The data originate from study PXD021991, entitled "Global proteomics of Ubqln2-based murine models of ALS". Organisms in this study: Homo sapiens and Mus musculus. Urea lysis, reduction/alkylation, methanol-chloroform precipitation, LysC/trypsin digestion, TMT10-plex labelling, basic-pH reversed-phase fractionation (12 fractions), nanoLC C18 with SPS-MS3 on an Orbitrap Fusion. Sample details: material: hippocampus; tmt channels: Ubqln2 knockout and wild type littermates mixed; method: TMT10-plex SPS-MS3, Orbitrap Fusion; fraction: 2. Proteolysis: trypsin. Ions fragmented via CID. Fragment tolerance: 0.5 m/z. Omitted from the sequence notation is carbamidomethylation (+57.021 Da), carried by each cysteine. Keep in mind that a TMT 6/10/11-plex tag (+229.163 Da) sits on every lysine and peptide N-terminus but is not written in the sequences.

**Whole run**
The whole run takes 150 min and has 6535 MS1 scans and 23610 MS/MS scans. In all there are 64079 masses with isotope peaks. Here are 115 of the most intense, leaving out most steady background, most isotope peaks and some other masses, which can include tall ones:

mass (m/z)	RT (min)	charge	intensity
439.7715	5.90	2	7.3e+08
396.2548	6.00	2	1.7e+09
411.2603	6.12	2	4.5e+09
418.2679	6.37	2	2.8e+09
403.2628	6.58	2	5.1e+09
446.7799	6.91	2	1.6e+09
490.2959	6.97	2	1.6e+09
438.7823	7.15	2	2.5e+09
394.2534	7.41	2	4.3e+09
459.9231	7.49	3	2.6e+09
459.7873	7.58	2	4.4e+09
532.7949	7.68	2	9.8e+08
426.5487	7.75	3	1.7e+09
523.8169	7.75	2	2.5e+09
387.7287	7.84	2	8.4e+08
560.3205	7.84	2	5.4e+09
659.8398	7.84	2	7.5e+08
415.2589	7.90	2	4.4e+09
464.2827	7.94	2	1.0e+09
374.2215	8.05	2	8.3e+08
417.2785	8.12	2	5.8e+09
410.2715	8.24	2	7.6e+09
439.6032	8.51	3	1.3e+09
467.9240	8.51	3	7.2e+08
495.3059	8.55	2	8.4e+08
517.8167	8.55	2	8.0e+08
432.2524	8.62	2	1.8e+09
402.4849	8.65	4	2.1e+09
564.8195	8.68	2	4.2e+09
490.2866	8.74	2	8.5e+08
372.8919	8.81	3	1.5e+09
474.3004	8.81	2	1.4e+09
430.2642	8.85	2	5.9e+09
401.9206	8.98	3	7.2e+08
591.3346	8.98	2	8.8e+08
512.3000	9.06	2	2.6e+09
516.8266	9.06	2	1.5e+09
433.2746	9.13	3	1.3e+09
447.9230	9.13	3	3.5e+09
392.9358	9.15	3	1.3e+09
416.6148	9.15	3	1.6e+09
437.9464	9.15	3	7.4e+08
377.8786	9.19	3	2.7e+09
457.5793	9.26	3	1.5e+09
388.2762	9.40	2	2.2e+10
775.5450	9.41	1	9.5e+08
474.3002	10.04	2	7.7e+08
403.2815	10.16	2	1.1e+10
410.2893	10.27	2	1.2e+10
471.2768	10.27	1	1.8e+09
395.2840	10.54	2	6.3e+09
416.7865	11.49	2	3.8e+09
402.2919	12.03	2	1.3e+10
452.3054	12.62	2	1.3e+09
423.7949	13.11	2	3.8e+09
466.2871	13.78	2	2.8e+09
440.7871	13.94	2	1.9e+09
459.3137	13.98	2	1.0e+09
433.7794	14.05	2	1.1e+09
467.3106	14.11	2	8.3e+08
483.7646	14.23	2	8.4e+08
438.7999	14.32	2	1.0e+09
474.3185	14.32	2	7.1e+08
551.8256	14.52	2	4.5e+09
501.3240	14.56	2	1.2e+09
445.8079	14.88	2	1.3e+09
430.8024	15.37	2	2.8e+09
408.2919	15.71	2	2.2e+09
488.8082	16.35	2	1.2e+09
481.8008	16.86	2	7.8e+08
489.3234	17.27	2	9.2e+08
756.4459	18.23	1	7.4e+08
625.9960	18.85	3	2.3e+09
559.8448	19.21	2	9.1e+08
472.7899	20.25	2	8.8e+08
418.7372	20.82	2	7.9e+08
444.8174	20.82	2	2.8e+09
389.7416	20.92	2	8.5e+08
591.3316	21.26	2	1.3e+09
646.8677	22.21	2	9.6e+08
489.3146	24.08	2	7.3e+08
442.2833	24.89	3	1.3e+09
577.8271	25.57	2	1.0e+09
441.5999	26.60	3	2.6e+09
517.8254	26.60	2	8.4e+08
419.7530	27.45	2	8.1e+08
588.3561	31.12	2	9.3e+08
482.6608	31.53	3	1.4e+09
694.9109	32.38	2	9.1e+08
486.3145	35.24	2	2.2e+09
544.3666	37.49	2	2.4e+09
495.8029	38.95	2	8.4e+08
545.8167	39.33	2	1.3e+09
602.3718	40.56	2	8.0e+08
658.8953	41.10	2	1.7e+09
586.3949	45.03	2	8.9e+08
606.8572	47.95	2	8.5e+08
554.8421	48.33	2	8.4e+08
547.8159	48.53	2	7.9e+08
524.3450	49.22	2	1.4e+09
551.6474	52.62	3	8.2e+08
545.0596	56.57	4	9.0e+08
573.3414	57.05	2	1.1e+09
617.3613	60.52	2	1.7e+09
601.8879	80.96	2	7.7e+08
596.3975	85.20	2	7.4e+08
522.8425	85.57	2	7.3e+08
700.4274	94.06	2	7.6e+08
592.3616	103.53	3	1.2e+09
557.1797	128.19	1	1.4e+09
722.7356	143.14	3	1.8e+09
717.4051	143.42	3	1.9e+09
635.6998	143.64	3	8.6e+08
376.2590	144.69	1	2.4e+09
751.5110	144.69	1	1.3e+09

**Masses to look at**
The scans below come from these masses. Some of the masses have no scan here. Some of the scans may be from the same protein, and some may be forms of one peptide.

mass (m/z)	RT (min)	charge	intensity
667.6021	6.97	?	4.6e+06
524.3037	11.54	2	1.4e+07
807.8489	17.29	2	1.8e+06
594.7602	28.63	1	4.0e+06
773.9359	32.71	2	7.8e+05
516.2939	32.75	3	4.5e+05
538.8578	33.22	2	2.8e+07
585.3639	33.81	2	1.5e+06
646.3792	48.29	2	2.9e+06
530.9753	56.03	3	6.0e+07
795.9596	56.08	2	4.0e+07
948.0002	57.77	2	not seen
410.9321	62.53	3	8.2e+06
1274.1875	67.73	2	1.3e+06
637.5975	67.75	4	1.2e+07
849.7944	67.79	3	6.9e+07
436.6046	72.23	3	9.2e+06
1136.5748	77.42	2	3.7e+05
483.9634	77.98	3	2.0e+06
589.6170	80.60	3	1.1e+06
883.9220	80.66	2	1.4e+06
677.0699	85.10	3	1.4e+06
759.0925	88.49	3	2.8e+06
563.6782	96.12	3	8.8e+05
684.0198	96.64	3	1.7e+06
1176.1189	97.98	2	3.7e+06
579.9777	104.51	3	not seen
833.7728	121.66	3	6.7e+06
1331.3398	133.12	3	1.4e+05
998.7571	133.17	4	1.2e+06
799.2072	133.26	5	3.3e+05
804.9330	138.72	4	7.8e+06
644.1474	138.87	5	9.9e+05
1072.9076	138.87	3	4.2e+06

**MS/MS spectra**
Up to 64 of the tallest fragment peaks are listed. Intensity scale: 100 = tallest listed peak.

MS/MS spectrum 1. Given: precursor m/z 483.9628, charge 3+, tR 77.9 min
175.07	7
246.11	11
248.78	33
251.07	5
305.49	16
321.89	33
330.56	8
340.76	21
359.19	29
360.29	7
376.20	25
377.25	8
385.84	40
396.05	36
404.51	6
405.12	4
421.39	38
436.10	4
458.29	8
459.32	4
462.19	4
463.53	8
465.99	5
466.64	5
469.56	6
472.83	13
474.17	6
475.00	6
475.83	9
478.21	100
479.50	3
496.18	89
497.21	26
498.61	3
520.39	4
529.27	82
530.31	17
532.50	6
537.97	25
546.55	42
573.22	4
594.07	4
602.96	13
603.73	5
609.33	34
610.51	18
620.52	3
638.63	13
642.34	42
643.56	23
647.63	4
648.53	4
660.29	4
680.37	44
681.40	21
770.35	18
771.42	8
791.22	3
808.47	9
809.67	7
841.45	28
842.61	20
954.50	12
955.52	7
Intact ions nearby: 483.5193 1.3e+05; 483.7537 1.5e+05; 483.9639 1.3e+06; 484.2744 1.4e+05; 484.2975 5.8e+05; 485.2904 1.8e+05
What each peak is: 175.07 -> y1 +R, 246.11 -> y2 +A, 359.19 -> y3 +L, 496.18 -> y4 +H, 248.78 -> y4^2+, 609.33 -> y5 +I, 305.49 -> y5^2+, 680.37 -> y6 +A, 340.76 -> y6^2+, 808.47 -> y7 +Q, 458.29 -> b2 +VE, 529.27 -> b3 +A, 642.34 -> b4 +L, 321.89 -> b4^2+, 770.35 -> b5 +Q, 385.84 -> b5^2+, 841.45 -> b6 +A, 421.39 -> b6^2+, 954.50 -> b7 +I, 546.55 -> b8^2+ +H, 602.96 -> b9^2+ +L, 638.63 -> b10^2+ +A, 360.29 -> y3 iso1, 497.21 -> y4 iso1, 530.31 -> b3 iso1, 610.51 -> y5 iso1, 681.40 -> y6 iso1, 771.42 -> b5 iso1, 955.52 -> b7 iso1
Match: VEALQAIHLAR
Est. probability: 0.99
Source protein: Peroxisome assembly protein 26 (Pex26, Q8BGI5)

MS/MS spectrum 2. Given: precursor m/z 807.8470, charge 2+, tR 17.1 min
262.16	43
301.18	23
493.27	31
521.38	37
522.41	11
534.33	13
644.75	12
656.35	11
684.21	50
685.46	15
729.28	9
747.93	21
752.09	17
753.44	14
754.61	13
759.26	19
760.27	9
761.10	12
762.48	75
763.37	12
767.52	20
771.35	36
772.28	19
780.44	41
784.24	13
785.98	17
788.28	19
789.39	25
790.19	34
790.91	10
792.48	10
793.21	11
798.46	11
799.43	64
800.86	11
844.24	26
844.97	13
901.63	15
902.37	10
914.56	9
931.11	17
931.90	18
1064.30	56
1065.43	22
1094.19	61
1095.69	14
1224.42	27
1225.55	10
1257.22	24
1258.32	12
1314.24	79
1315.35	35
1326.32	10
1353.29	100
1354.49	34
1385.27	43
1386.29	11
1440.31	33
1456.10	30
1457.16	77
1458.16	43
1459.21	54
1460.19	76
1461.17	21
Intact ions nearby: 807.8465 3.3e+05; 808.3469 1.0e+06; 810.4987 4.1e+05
What each peak is: 262.16 -> y2 +SR, 771.35 -> y6, 931.11 -> y7 +C, 1094.19 -> y8 +Y, 1257.22 -> y9 +Y, 1314.24 -> y10 +G, 301.18 -> b1 +A, 521.38 -> b3 +GY, 684.21 -> b4 +Y, 844.24 -> b5 +C, 1064.30 -> b7 +GY, 1224.42 -> b8 +C, 1353.29 -> b9 +E, 1440.31 -> b10 +S, 493.27 -> a3, 656.35 -> a4, 522.41 -> b3 iso1, 772.28 -> y6 iso1, 1065.43 -> b7 iso1, 1225.55 -> b8 iso1, 1258.32 -> y9 iso1, 1315.35 -> y10 iso1
Match: AGYYCGYCESR
Est. probability: 0.99
Source protein: Isoform ATE1-3 of Arginyl-tRNA--protein transferase 1 (Ate1, Q9Z2A5-3)

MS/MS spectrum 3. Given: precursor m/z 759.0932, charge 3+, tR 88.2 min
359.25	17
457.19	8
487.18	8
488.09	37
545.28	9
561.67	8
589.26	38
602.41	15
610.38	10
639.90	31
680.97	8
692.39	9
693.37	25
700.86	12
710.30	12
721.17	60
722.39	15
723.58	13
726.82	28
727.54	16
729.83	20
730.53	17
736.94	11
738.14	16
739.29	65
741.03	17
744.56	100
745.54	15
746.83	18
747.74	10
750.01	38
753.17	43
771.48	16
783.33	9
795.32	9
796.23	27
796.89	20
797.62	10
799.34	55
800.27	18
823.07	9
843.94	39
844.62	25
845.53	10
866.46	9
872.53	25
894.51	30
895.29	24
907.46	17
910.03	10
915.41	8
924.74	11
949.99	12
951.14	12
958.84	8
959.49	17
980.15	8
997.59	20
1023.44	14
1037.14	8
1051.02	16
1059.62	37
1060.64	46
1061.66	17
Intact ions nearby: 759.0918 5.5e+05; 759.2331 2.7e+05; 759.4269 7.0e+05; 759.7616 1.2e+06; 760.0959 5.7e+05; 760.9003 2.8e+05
What each peak is: 457.19 -> y4, 710.30 -> y6 +PR, 739.29 -> y14^2+, 795.32 -> y15^2+ +I, 843.94 -> y16^2+ +P, 894.51 -> y17^2+ +T, 359.25 -> b1 +E, 488.09 -> b2 +E, 589.26 -> b3 +T, 799.34 -> b5 +PI, 997.59 -> b7 +PT, 726.82 -> b12^2+, 783.33 -> b13^2+ +I, 910.03 -> b15^2+ +PR, 1051.02 -> b18^2+ +PQG, 693.37 -> y6-NH3, 907.46 -> y8-NH3, 639.90 -> y12^2+ or y18^3+, 958.84 -> b16^2+ or y18^2+, 753.17 -> precursor-H2O^3+, 800.27 -> b5 iso1
Match: EETPIPTPGSITIPRPQGR
Est. probability: 0.99
Source protein: DENN domain-containing protein 1A (Dennd1a, Q8K382)

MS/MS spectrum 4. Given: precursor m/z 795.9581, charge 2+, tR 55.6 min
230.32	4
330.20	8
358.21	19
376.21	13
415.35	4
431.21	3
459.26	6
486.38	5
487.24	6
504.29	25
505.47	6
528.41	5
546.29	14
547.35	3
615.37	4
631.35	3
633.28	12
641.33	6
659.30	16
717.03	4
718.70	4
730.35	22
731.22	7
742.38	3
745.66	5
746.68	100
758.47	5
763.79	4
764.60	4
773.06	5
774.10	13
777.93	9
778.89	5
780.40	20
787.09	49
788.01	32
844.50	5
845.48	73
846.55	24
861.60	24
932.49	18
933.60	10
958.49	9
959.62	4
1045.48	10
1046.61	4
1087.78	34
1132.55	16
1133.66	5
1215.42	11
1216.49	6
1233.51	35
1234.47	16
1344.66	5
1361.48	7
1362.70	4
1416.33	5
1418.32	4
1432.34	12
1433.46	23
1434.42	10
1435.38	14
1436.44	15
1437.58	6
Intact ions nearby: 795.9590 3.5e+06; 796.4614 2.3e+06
What each peak is: 376.21 -> y1 +K, 504.29 -> y2 +Q, 633.28 -> y3 +E, 746.68 -> y4 +L, 861.60 -> y5 +D, 932.49 -> y6 +A, 1045.48 -> y7 +L, 1132.55 -> y8 +S, 1233.51 -> y9 +T, 358.21 -> b1 +Q, 459.26 -> b2 +T, 546.29 -> b3 +S, 659.30 -> b4 +L, 730.35 -> b5 +A, 845.48 -> b6 +D, 958.49 -> b7 +L, 1087.78 -> b8 +E, 1215.42 -> b9 +Q, 486.38 -> y2-H2O, 487.24 -> y2-NH3, 615.37 -> y3-H2O, 844.50 -> y5-NH3, 528.41 -> b3-H2O, 641.33 -> b4-H2O, 330.20 -> a1, 631.35 -> a4, 787.09 -> precursor-H2O^2+, 505.47 -> y2 iso1, 547.35 -> b3 iso1, 731.22 -> b5 iso1, 846.55 -> b6 iso1, 933.60 -> y6 iso1, 959.62 -> b7 iso1, 1046.61 -> y7 iso1, 1133.66 -> y8 iso1, 1216.49 -> b9 iso1, 1234.47 -> y9 iso1
Match: QTSLADLEQK
Est. probability: 0.99
Source protein: Protein bassoon (Bsn, O88737)

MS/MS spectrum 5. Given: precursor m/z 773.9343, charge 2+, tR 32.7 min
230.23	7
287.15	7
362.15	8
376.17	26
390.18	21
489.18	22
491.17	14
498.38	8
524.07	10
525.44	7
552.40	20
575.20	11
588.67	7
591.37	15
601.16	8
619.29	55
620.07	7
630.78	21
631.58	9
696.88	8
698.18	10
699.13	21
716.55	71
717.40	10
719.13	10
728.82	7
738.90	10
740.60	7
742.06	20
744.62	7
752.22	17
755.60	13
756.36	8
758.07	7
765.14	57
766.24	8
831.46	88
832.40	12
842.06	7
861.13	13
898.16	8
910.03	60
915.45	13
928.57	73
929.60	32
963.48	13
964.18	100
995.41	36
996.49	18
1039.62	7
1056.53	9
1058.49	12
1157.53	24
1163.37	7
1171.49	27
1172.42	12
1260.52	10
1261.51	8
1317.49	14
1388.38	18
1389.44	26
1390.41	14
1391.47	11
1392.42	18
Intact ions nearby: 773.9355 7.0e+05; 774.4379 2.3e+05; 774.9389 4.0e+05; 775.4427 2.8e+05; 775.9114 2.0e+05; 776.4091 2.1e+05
What each peak is: 376.17 -> y1 +K, 489.18 -> y2 +I, 716.55 -> y4 +QV, 831.46 -> y5 +D, 928.57 -> y6 +P, 1056.53 -> y7 +Q, 1157.53 -> y8 +T, 390.18 -> b1 +C, 491.17 -> b2 +T, 619.29 -> b3 +Q, 1058.49 -> b7, 1171.49 -> b8 +I, 1039.62 -> y7-NH3, 601.16 -> b3-H2O, 698.18 -> b4-H2O, 362.15 -> a1, 591.37 -> a3, 765.14 -> precursor-H2O^2+, 717.40 -> y4 iso1, 832.40 -> y5 iso1, 929.60 -> y6 iso1, 1172.42 -> b8 iso1
Match: CTQPDQVIK
Est. probability: 0.99
Source protein: WD repeat-containing protein 48 (Wdr48, Q8BH57)

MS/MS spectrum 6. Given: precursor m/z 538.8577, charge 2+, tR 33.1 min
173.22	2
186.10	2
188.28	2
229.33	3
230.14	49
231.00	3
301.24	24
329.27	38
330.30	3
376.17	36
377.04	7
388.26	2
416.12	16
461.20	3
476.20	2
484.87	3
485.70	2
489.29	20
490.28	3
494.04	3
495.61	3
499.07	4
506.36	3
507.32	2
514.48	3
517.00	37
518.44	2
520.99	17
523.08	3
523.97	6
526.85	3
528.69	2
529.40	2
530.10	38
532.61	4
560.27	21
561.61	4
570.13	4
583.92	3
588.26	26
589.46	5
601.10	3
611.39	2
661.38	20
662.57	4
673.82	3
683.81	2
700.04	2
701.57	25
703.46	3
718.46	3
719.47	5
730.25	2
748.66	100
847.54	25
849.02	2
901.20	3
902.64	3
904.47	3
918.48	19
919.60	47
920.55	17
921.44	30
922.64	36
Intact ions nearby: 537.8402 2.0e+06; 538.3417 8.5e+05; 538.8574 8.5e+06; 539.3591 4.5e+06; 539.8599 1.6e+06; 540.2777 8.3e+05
What each peak is: no assignments
Match: no reliable match

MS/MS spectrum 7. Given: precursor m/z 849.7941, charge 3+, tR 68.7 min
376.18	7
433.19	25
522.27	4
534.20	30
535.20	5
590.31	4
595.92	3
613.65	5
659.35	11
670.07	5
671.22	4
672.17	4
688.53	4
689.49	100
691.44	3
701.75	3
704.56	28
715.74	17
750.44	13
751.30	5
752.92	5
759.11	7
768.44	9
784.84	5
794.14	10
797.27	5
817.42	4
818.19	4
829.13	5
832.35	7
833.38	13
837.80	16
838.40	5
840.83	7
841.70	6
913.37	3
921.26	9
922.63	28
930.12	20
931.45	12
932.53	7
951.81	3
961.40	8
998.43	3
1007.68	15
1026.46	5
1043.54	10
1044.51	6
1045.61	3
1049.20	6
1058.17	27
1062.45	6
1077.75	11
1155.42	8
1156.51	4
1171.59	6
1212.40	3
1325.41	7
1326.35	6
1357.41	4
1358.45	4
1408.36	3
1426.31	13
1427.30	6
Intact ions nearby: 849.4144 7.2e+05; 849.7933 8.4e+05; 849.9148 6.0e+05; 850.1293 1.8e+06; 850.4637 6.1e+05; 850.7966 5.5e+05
What each peak is: 376.18 -> y1 +K, 433.19 -> y2 +G, 534.20 -> y3 +T, 833.38 -> y6 +EGL, 961.40 -> y7 +Q, 1062.45 -> y8 +T, 595.92 -> y9^2+ +Q, 752.92 -> y13^2+, 837.80 -> y15^2+ +GL, 930.12 -> y17^2+ +PS, 590.31 -> b4, 1043.54 -> b9, 1171.59 -> b11 +GA, 794.14 -> b15^2+, 922.63 -> b17^2+ +QE, 1007.68 -> b19^2+ +GL, 1058.17 -> b20^2+ +T, 768.44 -> b6-H2O, 784.84 -> b15-H2O^2+, 998.43 -> b19-H2O^2+, 715.74 -> y12-NH3^2+ or y12-H2O^2+, 535.20 -> y3 iso1
Match: SATTVPSGLGAGEQTQEGLTGK
Est. probability: 0.99
Source protein: Protein bassoon (Bsn, O88737)

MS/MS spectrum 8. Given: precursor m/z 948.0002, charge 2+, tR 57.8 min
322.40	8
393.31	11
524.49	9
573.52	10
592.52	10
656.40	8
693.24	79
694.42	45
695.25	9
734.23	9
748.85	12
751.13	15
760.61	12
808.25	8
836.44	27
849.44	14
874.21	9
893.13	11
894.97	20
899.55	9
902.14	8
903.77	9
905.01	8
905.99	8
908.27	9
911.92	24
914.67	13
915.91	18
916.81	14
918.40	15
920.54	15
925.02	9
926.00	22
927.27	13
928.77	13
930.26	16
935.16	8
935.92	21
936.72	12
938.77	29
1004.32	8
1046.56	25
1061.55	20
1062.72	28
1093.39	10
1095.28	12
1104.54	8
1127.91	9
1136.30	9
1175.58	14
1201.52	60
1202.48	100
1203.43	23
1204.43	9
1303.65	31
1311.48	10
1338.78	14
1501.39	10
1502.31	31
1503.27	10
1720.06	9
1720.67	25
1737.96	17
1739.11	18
What each peak is: no assignments
Match: unassigned

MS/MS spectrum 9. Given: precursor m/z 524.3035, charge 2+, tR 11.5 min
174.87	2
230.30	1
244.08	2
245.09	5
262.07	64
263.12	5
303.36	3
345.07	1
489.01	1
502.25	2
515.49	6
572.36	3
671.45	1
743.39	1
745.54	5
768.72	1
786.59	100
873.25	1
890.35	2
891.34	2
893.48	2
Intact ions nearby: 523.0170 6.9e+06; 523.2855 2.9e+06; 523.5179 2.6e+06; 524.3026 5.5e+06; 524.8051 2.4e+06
What each peak is: 262.07 -> y2 +SR, 572.36 -> b3 +TLQ, 671.45 -> b4 +V, 786.59 -> b5 +D, 244.08 -> y2-H2O, 245.09 -> y2-NH3, 515.49 -> precursor-H2O^2+
Match: TLQVDSR
Est. probability: 0.95
Source protein: Protein bassoon (Bsn, O88737)

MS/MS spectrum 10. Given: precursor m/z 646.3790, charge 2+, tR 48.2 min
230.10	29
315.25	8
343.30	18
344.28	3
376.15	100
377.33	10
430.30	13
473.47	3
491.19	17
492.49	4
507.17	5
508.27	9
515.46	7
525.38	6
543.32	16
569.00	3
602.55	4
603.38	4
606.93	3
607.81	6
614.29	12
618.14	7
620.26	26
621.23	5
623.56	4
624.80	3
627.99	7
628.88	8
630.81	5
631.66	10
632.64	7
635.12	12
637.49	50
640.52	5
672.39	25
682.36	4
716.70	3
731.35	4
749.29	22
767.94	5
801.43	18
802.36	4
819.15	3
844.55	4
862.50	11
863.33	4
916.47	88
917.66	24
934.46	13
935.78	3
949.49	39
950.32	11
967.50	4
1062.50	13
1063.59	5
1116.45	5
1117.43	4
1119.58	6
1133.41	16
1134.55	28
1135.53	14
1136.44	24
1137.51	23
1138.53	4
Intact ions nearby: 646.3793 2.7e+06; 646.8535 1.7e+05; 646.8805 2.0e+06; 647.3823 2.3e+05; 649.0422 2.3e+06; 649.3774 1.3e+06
What each peak is: 376.15 -> y1 +K, 491.19 -> y2 +D, 620.26 -> y3 +E, 749.29 -> y4 +E, 862.50 -> y5 +L, 949.49 -> y6 +S, 343.30 -> b1 +L, 430.30 -> b2 +S, 543.32 -> b3 +L, 672.39 -> b4 +E, 801.43 -> b5 +E, 916.47 -> b6 +D, 731.35 -> y4-H2O, 525.38 -> b3-H2O, 315.25 -> a1, 515.46 -> a3, 637.49 -> precursor-H2O^2+, 377.33 -> y1 iso1, 621.23 -> y3 iso1, 802.36 -> b5 iso1, 863.33 -> y5 iso1, 917.66 -> b6 iso1, 950.32 -> y6 iso1
Match: LSLEEDK
Est. probability: 0.99
Source protein: Family with sequence similarity 184, member A (Fam184a, E9PW83)

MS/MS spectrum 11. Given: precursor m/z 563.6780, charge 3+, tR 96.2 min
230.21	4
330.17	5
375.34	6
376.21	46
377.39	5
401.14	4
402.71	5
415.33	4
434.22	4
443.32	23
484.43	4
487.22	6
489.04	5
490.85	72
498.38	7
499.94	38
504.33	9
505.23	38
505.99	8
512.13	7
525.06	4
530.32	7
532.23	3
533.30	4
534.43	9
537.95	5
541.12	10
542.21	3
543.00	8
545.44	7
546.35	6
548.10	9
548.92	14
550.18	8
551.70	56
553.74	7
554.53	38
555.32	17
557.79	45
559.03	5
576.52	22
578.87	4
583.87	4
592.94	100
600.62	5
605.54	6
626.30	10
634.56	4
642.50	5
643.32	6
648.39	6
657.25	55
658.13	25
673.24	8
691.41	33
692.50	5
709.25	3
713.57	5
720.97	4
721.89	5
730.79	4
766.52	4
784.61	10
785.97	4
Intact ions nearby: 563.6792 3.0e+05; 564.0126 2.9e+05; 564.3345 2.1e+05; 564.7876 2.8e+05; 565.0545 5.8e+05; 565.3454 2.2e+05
What each peak is: 376.21 -> y1 +K, 505.23 -> y2 +E, 576.52 -> y3 +A, 691.41 -> y4 +D, 626.30 -> b4, 713.57 -> b5 +S, 784.61 -> b6 +A, 443.32 -> b7^2+ +T, 499.94 -> b8^2+ +L, 592.94 -> b10^2+ +DA, 657.25 -> b11^2+ +E, 673.24 -> y4-H2O, 490.85 -> b8-H2O^2+, 377.39 -> y1 iso1, 692.50 -> y4 iso1
Match: LIVASATLDAEK
Est. probability: 0.99
Source protein: Probable ATP-dependent RNA helicase DHX35 (Dhx35, A2ACQ1)

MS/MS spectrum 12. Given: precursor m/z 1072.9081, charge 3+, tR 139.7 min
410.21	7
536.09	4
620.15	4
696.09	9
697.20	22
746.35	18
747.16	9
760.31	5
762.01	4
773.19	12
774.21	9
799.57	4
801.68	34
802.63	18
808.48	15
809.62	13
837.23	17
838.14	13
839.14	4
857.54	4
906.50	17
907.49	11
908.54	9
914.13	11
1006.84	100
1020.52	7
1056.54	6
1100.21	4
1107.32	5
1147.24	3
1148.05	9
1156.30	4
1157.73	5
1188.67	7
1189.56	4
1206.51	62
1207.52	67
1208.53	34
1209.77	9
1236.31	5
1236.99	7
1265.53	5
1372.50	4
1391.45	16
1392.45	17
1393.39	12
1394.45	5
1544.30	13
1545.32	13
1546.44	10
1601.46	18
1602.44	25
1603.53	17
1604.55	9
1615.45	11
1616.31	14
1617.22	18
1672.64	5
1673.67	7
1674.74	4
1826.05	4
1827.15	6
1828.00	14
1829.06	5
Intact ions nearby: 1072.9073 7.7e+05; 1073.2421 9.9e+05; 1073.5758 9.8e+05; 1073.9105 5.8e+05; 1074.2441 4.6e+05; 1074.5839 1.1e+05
What each peak is: 536.09 -> y2 +CK, 746.35 -> y4 +PI, 906.50 -> y5 +C, 1207.52 -> y8 +STL, 1391.45 -> y10 +PS, 801.68 -> y12^2+ +PL, 1672.64 -> y13 +A, 837.23 -> y13^2+, 760.31 -> b6, 1020.52 -> b8 +PY, 1107.32 -> b9 +S, 1206.51 -> b10 +V, 773.19 -> b13^2+ +PQI, 808.48 -> b14^2+ +A, 1826.05 -> b16 +PL, 1156.30 -> b21^2+, 1236.31 -> b22^2+ +C, 799.57 -> b14-H2O^2+, 1147.24 -> b21-H2O^2+, 747.16 -> y4 iso1, 907.49 -> y5 iso1, 1208.53 -> y8 iso1, 1392.45 -> y10 iso1, 1673.67 -> y13 iso1
Match: GSTPTSPYSVPQIAPLPSSTLCPICK
Est. probability: 0.90
Source protein: Protein bassoon (Bsn, O88737)

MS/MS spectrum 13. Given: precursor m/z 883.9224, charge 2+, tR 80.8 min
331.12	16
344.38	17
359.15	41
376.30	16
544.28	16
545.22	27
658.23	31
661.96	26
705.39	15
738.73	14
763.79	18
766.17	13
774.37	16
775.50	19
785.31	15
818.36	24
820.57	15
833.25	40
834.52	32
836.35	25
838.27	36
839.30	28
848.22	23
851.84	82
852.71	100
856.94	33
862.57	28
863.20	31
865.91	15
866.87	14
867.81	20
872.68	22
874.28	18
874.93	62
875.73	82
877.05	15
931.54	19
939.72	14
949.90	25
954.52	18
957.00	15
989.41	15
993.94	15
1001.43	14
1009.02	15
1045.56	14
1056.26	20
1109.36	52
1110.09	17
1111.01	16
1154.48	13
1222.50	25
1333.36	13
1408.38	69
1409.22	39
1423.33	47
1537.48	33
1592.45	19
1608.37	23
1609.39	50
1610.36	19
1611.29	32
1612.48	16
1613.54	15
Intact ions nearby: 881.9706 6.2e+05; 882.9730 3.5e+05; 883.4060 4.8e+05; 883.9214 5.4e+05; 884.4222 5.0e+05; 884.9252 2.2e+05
What each peak is: 836.35 -> y6, 1109.36 -> y8 +CL, 1222.50 -> y9 +L, 1408.38 -> y10 +W, 359.15 -> b1 +E, 545.22 -> b2 +W, 658.23 -> b3 +L, 818.36 -> b4 +C, 931.54 -> b5 +L, 1045.56 -> b6 +N, 544.28 -> y4-H2O, 331.12 -> a1, 874.93 -> precursor-H2O^2+, 875.73 -> precursor-NH3^2+, 1409.22 -> y10 iso1
Match: EWLCLNCQMQR
Est. probability: 0.99
Source protein: Protein bassoon (Bsn, O88737) (or a close relative)

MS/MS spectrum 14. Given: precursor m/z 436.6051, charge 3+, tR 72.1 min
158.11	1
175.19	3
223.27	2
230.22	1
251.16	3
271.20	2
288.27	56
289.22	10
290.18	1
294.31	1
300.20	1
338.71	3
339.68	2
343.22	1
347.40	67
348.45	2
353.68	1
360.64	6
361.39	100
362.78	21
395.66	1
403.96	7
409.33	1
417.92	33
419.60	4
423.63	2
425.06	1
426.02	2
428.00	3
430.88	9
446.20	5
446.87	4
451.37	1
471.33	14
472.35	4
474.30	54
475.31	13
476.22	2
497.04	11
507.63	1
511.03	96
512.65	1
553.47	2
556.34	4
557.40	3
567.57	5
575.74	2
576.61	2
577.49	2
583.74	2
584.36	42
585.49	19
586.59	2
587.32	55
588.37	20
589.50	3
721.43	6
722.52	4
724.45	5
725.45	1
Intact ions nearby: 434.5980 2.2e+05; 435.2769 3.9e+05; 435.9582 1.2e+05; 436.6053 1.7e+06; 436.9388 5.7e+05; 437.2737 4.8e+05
What each peak is: 175.19 -> y1 +R, 288.27 -> y2 +I, 474.30 -> y4 +GE, 587.32 -> y5 +L, 724.45 -> y6 +H, 362.78 -> y6^2+, 471.33 -> b2 +LQ, 584.36 -> b3 +L, 721.43 -> b4 +H, 361.39 -> b4^2+, 417.92 -> b5^2+ +L, 446.20 -> b6^2+ +G, 511.03 -> b7^2+ +E, 556.34 -> a3, 430.88 -> precursor-H2O^3+, 472.35 -> b2 iso1, 475.31 -> y4 iso1, 585.49 -> b3 iso1, 588.37 -> y5 iso1, 725.45 -> y6 iso1
Match: LQLHLGEIR
Est. probability: 0.99
Source protein: Coiled-coil domain-containing protein 85A (Ccdc85a, Q5SP85)

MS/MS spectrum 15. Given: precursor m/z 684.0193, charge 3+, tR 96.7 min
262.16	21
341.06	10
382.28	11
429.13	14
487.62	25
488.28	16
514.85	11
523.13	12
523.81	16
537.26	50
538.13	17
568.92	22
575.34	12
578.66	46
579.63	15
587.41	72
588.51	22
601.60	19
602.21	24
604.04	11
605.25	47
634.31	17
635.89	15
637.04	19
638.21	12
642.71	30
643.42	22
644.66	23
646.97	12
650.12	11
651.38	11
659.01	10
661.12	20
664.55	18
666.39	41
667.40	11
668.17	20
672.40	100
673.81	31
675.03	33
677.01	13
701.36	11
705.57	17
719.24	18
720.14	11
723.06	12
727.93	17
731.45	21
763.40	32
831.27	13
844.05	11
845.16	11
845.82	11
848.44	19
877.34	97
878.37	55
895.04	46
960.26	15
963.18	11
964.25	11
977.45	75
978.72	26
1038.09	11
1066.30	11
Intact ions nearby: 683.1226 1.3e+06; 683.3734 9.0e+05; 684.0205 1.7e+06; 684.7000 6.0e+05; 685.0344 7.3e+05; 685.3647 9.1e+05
What each peak is: 262.16 -> y2 +SR, 605.25 -> y5 +PFV, 719.24 -> y6 +N, 848.44 -> y7 +E, 977.45 -> y8 +E, 587.41 -> y10^2+ +PV, 763.40 -> b4, 877.34 -> b5 +N, 537.26 -> b7^2+ +PV, 666.39 -> b9^2+ +EE, 895.04 -> b13^2+, 701.36 -> y6-H2O or y12^2+, 720.14 -> y6 iso1, 878.37 -> b5 iso1
Match: QEYLNPVEENPFVSR
Est. probability: 0.99
Source protein: Receptor tyrosine-protein kinase erbB-4 (Erbb4, Q61527)

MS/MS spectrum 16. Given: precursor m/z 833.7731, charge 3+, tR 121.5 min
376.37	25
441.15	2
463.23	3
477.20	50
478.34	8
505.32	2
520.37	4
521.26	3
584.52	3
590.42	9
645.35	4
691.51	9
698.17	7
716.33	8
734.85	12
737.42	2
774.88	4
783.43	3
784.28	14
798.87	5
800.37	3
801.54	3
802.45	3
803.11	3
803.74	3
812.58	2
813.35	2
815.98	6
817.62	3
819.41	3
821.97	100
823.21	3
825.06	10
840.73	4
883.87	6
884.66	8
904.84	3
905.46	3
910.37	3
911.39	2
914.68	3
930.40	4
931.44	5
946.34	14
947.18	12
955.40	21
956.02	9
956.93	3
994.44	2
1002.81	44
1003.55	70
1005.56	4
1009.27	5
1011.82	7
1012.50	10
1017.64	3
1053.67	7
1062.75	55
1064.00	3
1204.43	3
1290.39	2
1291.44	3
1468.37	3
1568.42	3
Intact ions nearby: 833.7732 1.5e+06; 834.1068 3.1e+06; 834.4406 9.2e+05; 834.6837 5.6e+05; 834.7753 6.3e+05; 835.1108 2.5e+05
What each peak is: 376.37 -> y1 +K, 477.20 -> y2 +T, 590.42 -> y3 +L, 691.51 -> y4 +T, 819.41 -> y5 +Q, 505.32 -> b2 +QF, 734.85 -> b10^2+, 784.28 -> b11^2+ +V, 955.40 -> b14^2+ +LQT, 1062.75 -> b16^2+ +LT, 801.54 -> y5-H2O, 914.68 -> y6-H2O, 946.34 -> b14-H2O^2+, 1002.81 -> b15-H2O^2+, 478.34 -> y2 iso1
Match: QFPEDYSDQEVLQTLTK
Est. probability: 0.99
Source protein: DENN domain-containing protein 1A (Dennd1a, Q8K382)

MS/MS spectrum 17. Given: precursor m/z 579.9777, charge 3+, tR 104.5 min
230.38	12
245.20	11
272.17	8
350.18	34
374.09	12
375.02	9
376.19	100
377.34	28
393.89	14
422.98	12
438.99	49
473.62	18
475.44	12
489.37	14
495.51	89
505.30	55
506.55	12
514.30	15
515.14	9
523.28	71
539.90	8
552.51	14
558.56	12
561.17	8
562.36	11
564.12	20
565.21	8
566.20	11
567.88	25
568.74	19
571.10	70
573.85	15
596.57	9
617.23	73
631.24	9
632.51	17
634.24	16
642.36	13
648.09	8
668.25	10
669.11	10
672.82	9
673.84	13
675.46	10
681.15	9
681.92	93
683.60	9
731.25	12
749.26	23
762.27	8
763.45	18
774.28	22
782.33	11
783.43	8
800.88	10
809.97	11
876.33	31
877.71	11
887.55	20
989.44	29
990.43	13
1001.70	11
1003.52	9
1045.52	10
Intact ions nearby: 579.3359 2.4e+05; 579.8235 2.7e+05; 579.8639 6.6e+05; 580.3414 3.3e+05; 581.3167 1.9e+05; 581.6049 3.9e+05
What each peak is: 376.19 -> y1 +K, 505.30 -> y2 +E, 634.24 -> y3 +E, 749.26 -> y4 +D, 876.33 -> b5, 438.99 -> b5^2+, 989.44 -> b6 +L, 495.51 -> b6^2+, 617.23 -> b8^2+ +DE, 681.92 -> b9^2+ +E, 731.25 -> y4-H2O, 672.82 -> b9-H2O^2+, 377.34 -> y1 iso1, 990.43 -> b6 iso1
Match: ELCMLLDEEK
Est. probability: 0.99
Source protein: Coiled-coil domain-containing protein 85A (Ccdc85a, Q5SP85)

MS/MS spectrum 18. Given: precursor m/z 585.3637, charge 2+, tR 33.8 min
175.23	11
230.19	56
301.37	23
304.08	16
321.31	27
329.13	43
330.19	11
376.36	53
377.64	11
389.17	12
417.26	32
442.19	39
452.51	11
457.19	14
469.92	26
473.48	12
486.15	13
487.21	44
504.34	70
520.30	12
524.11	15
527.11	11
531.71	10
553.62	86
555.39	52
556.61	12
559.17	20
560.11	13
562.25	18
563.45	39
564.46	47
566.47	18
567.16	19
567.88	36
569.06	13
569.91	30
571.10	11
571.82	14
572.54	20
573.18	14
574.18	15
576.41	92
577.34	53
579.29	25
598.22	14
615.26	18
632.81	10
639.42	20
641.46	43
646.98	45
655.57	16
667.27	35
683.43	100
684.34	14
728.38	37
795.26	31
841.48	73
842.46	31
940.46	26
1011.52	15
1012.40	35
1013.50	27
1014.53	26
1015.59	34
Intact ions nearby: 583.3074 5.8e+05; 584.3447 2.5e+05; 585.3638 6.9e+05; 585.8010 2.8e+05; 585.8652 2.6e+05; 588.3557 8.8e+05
What each peak is: no assignments
Match: not identified

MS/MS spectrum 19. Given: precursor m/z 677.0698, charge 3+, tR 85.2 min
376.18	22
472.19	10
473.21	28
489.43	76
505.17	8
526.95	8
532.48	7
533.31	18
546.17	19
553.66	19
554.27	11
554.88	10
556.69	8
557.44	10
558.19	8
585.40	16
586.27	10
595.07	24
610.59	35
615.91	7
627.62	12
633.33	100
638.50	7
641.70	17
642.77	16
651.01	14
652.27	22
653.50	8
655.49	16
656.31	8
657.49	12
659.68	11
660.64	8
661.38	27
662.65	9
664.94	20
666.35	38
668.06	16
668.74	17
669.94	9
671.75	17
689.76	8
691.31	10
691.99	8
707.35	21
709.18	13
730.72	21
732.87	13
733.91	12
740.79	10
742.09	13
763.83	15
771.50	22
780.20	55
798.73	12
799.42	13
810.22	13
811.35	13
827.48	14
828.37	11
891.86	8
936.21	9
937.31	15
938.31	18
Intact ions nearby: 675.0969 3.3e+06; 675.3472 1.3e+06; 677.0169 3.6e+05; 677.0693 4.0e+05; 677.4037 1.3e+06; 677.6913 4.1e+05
What each peak is: 376.18 -> y1 +K, 489.43 -> y2 +L, 546.17 -> y3 +G, 709.18 -> y4 +Y, 526.95 -> y7^2+ +EIT, 553.66 -> b5^2+, 610.59 -> b6^2+ +I, 827.48 -> b10^2+
Match: KFQDEITYGLK
Est. probability: 0.99
Source protein: Protein bassoon (Bsn, O88737)

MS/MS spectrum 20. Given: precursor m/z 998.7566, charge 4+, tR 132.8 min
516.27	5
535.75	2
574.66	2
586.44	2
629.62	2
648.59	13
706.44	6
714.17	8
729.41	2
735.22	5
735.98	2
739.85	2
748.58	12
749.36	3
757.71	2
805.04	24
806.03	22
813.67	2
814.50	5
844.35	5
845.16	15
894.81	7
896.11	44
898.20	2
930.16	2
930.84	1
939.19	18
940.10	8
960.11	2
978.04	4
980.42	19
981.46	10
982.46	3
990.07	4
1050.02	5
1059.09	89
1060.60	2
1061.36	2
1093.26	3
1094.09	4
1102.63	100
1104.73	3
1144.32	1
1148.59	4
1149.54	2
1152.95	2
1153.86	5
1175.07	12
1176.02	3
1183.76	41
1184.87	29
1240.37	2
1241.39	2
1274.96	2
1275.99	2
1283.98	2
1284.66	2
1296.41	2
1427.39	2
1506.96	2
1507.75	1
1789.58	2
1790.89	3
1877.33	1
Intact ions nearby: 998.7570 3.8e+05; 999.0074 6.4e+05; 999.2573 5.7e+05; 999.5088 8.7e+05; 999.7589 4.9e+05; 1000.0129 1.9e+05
What each peak is: 1183.76 -> y21^2+, 980.42 -> b7, 1148.59 -> b9 +PA, 648.59 -> b10^2+ +F, 939.19 -> b15^2+, 1152.95 -> b19^2+, 748.58 -> b12-H2O^2+, 805.04 -> b13-H2O^2+, 1175.07 -> y21-NH3^2+ or y21-H2O^2+, 981.46 -> b7 iso1, 1149.54 -> b9 iso1
Match: SGSEYNLPAFMSLYSPTETPSGSSTTPSSGRPLK
Est. probability: 0.90
Source protein: Protein bassoon (Bsn, O88737)

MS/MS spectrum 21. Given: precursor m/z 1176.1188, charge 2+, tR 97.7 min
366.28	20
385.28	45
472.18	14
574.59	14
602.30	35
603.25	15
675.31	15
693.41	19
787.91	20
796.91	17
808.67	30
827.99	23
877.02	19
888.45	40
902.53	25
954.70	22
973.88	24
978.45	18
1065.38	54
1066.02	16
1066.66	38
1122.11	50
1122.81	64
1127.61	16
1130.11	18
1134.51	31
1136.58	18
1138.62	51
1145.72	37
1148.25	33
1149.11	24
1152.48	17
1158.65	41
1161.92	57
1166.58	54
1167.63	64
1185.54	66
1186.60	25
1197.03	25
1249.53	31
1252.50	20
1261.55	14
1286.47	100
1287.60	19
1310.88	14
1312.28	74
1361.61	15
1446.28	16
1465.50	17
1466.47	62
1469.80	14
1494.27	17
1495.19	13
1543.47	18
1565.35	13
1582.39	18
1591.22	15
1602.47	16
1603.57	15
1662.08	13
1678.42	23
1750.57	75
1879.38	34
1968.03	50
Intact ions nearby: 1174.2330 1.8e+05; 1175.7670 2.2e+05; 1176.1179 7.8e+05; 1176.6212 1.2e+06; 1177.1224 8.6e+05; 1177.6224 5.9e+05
What each peak is: 385.28 -> y3 +IPR, 888.45 -> y8, 1185.54 -> y11 +PSL, 1286.47 -> y12 +T, 602.30 -> b4, 1065.38 -> b8, 1166.58 -> b9 +T, 1138.62 -> a9, 603.25 -> b4 iso1, 1186.60 -> y11 iso1, 1287.60 -> y12 iso1
Match: ATAEFSTQTPSLTLSSDIPR
Est. probability: 0.90
Source protein: Protein bassoon (Bsn, O88737)

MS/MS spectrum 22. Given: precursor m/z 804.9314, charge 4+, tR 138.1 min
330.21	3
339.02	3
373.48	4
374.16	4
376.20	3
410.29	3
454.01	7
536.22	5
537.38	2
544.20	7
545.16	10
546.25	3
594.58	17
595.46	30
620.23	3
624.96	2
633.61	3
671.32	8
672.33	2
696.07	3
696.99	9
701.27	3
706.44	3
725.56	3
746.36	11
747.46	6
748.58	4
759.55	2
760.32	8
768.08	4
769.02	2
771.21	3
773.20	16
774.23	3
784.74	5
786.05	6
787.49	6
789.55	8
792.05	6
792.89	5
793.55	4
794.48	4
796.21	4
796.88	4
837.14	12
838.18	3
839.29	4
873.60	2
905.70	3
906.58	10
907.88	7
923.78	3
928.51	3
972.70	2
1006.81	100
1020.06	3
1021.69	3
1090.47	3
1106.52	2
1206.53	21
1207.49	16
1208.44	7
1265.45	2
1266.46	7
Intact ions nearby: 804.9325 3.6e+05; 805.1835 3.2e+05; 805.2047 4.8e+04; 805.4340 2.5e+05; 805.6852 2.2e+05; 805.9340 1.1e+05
Same neutral mass as scan 12, at another charge, but 2 min earlier. Recurring here: that scan's b6, b10, b13^2+, y2, y4, y5 and y13^2+.
What each peak is: 376.20 -> y1 +K, 536.22 -> y2 +C, 746.36 -> y4 +PI, 906.58 -> y5 +C, 837.14 -> y13^2+, 374.16 -> b2 +GS, 760.32 -> b6, 1206.53 -> b10, 773.20 -> b13^2+ +PQI, 537.38 -> y2 iso1, 747.46 -> y4 iso1
Match: GSTPTSPYSVPQIAPLPSSTLCPICK
Est. probability: 0.90
Source protein: Protein bassoon (Bsn, O88737)

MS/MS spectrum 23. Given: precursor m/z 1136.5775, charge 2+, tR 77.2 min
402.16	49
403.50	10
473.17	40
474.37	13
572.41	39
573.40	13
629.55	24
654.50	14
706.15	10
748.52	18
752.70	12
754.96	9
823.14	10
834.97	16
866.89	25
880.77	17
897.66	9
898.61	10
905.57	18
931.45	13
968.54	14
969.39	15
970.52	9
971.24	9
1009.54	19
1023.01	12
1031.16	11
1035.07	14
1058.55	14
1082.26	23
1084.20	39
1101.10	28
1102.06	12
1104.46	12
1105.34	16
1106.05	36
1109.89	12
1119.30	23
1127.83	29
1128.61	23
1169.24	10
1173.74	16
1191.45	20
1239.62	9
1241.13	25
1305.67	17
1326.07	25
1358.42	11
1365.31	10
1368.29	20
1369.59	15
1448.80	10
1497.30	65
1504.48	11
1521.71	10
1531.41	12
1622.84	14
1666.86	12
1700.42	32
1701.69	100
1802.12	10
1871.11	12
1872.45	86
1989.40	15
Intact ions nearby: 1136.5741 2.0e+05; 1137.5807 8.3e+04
What each peak is: 968.54 -> y9, 1239.62 -> y12 +ASL, 1700.42 -> y16, 402.16 -> b2 +GD, 473.17 -> b3 +A, 572.41 -> b4 +V, 1104.46 -> b9, 1191.45 -> b10 +S, 1666.86 -> b14, 1127.83 -> precursor-H2O^2+, 573.40 -> b4 iso1
Match: GDAVGFQEASLAQYSATTAR
Est. probability: 0.99
Source protein: Protein bassoon (Bsn, O88737)

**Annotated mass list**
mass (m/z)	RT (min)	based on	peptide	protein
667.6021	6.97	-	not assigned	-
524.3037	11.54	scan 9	TLQVDSR	Bsn
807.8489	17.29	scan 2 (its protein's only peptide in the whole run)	AGYYCGYCESR	Ate1 (rests on one peptide)
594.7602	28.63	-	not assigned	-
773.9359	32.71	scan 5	CTQPDQVIK	Wdr48
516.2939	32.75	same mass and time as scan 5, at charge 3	CTQPDQVIK	Wdr48
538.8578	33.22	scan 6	not assigned	-
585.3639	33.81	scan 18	not assigned	-
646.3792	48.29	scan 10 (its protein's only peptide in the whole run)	LSLEEDK	Fam184a (rests on one peptide)
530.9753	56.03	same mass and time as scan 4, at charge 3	QTSLADLEQK	Bsn
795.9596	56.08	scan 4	QTSLADLEQK	Bsn
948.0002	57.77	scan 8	not assigned	-
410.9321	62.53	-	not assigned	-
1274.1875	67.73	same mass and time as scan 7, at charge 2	SATTVPSGLGAGEQTQEGLTGK	Bsn
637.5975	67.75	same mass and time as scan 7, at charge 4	SATTVPSGLGAGEQTQEGLTGK	Bsn
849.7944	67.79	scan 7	SATTVPSGLGAGEQTQEGLTGK	Bsn
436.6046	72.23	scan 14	LQLHLGEIR	Ccdc85a
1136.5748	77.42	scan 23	GDAVGFQEASLAQYSATTAR	Bsn
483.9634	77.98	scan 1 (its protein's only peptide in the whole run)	VEALQAIHLAR	Pex26 (rests on one peptide)
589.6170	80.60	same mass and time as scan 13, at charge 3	EWLCLNCQMQR	Bsn (or a close relative)
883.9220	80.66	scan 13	EWLCLNCQMQR	Bsn (or a close relative)
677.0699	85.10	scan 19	KFQDEITYGLK	Bsn
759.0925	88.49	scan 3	EETPIPTPGSITIPRPQGR	Dennd1a
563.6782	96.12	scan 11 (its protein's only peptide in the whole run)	LIVASATLDAEK	Dhx35 (rests on one peptide)
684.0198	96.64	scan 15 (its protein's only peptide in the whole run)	QEYLNPVEENPFVSR	Erbb4 (rests on one peptide)
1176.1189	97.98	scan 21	ATAEFSTQTPSLTLSSDIPR	Bsn
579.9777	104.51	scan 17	ELCMLLDEEK	Ccdc85a
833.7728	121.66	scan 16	QFPEDYSDQEVLQTLTK	Dennd1a
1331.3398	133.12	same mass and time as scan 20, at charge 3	SGSEYNLPAFMSLYSPTETPSGSSTTPSSGRPLK	Bsn
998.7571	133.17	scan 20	SGSEYNLPAFMSLYSPTETPSGSSTTPSSGRPLK	Bsn
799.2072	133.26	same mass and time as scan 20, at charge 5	SGSEYNLPAFMSLYSPTETPSGSSTTPSSGRPLK	Bsn
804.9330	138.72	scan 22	GSTPTSPYSVPQIAPLPSSTLCPICK	Bsn
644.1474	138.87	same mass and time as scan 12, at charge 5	GSTPTSPYSVPQIAPLPSSTLCPICK	Bsn
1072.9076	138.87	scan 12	GSTPTSPYSVPQIAPLPSSTLCPICK	Bsn

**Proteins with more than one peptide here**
- Scans 3 and 16: 2 peptides of DENN domain-containing protein 1A (Dennd1a, Q8K382). These scans cover residues 36-52 and 687-705 of its 1016 residues.
- Scans 4, 7, 9, 12, 13, 19, 20, 21, 22 and 23: 9 peptides of Protein bassoon (Bsn, O88737). These scans cover residues 125-131, 146-171, 211-221, 326-347, 1159-1192, 1505-1524, 2082-2101, 3156-3165 and 3412-3422 of its 3942 residues. 1 of the peptides could also come from a close relative.
- Scans 14 and 17: 2 peptides of Coiled-coil domain-containing protein 85A (Ccdc85a, Q5SP85). These scans cover residues 76-84 and 162-171 of its 500 residues.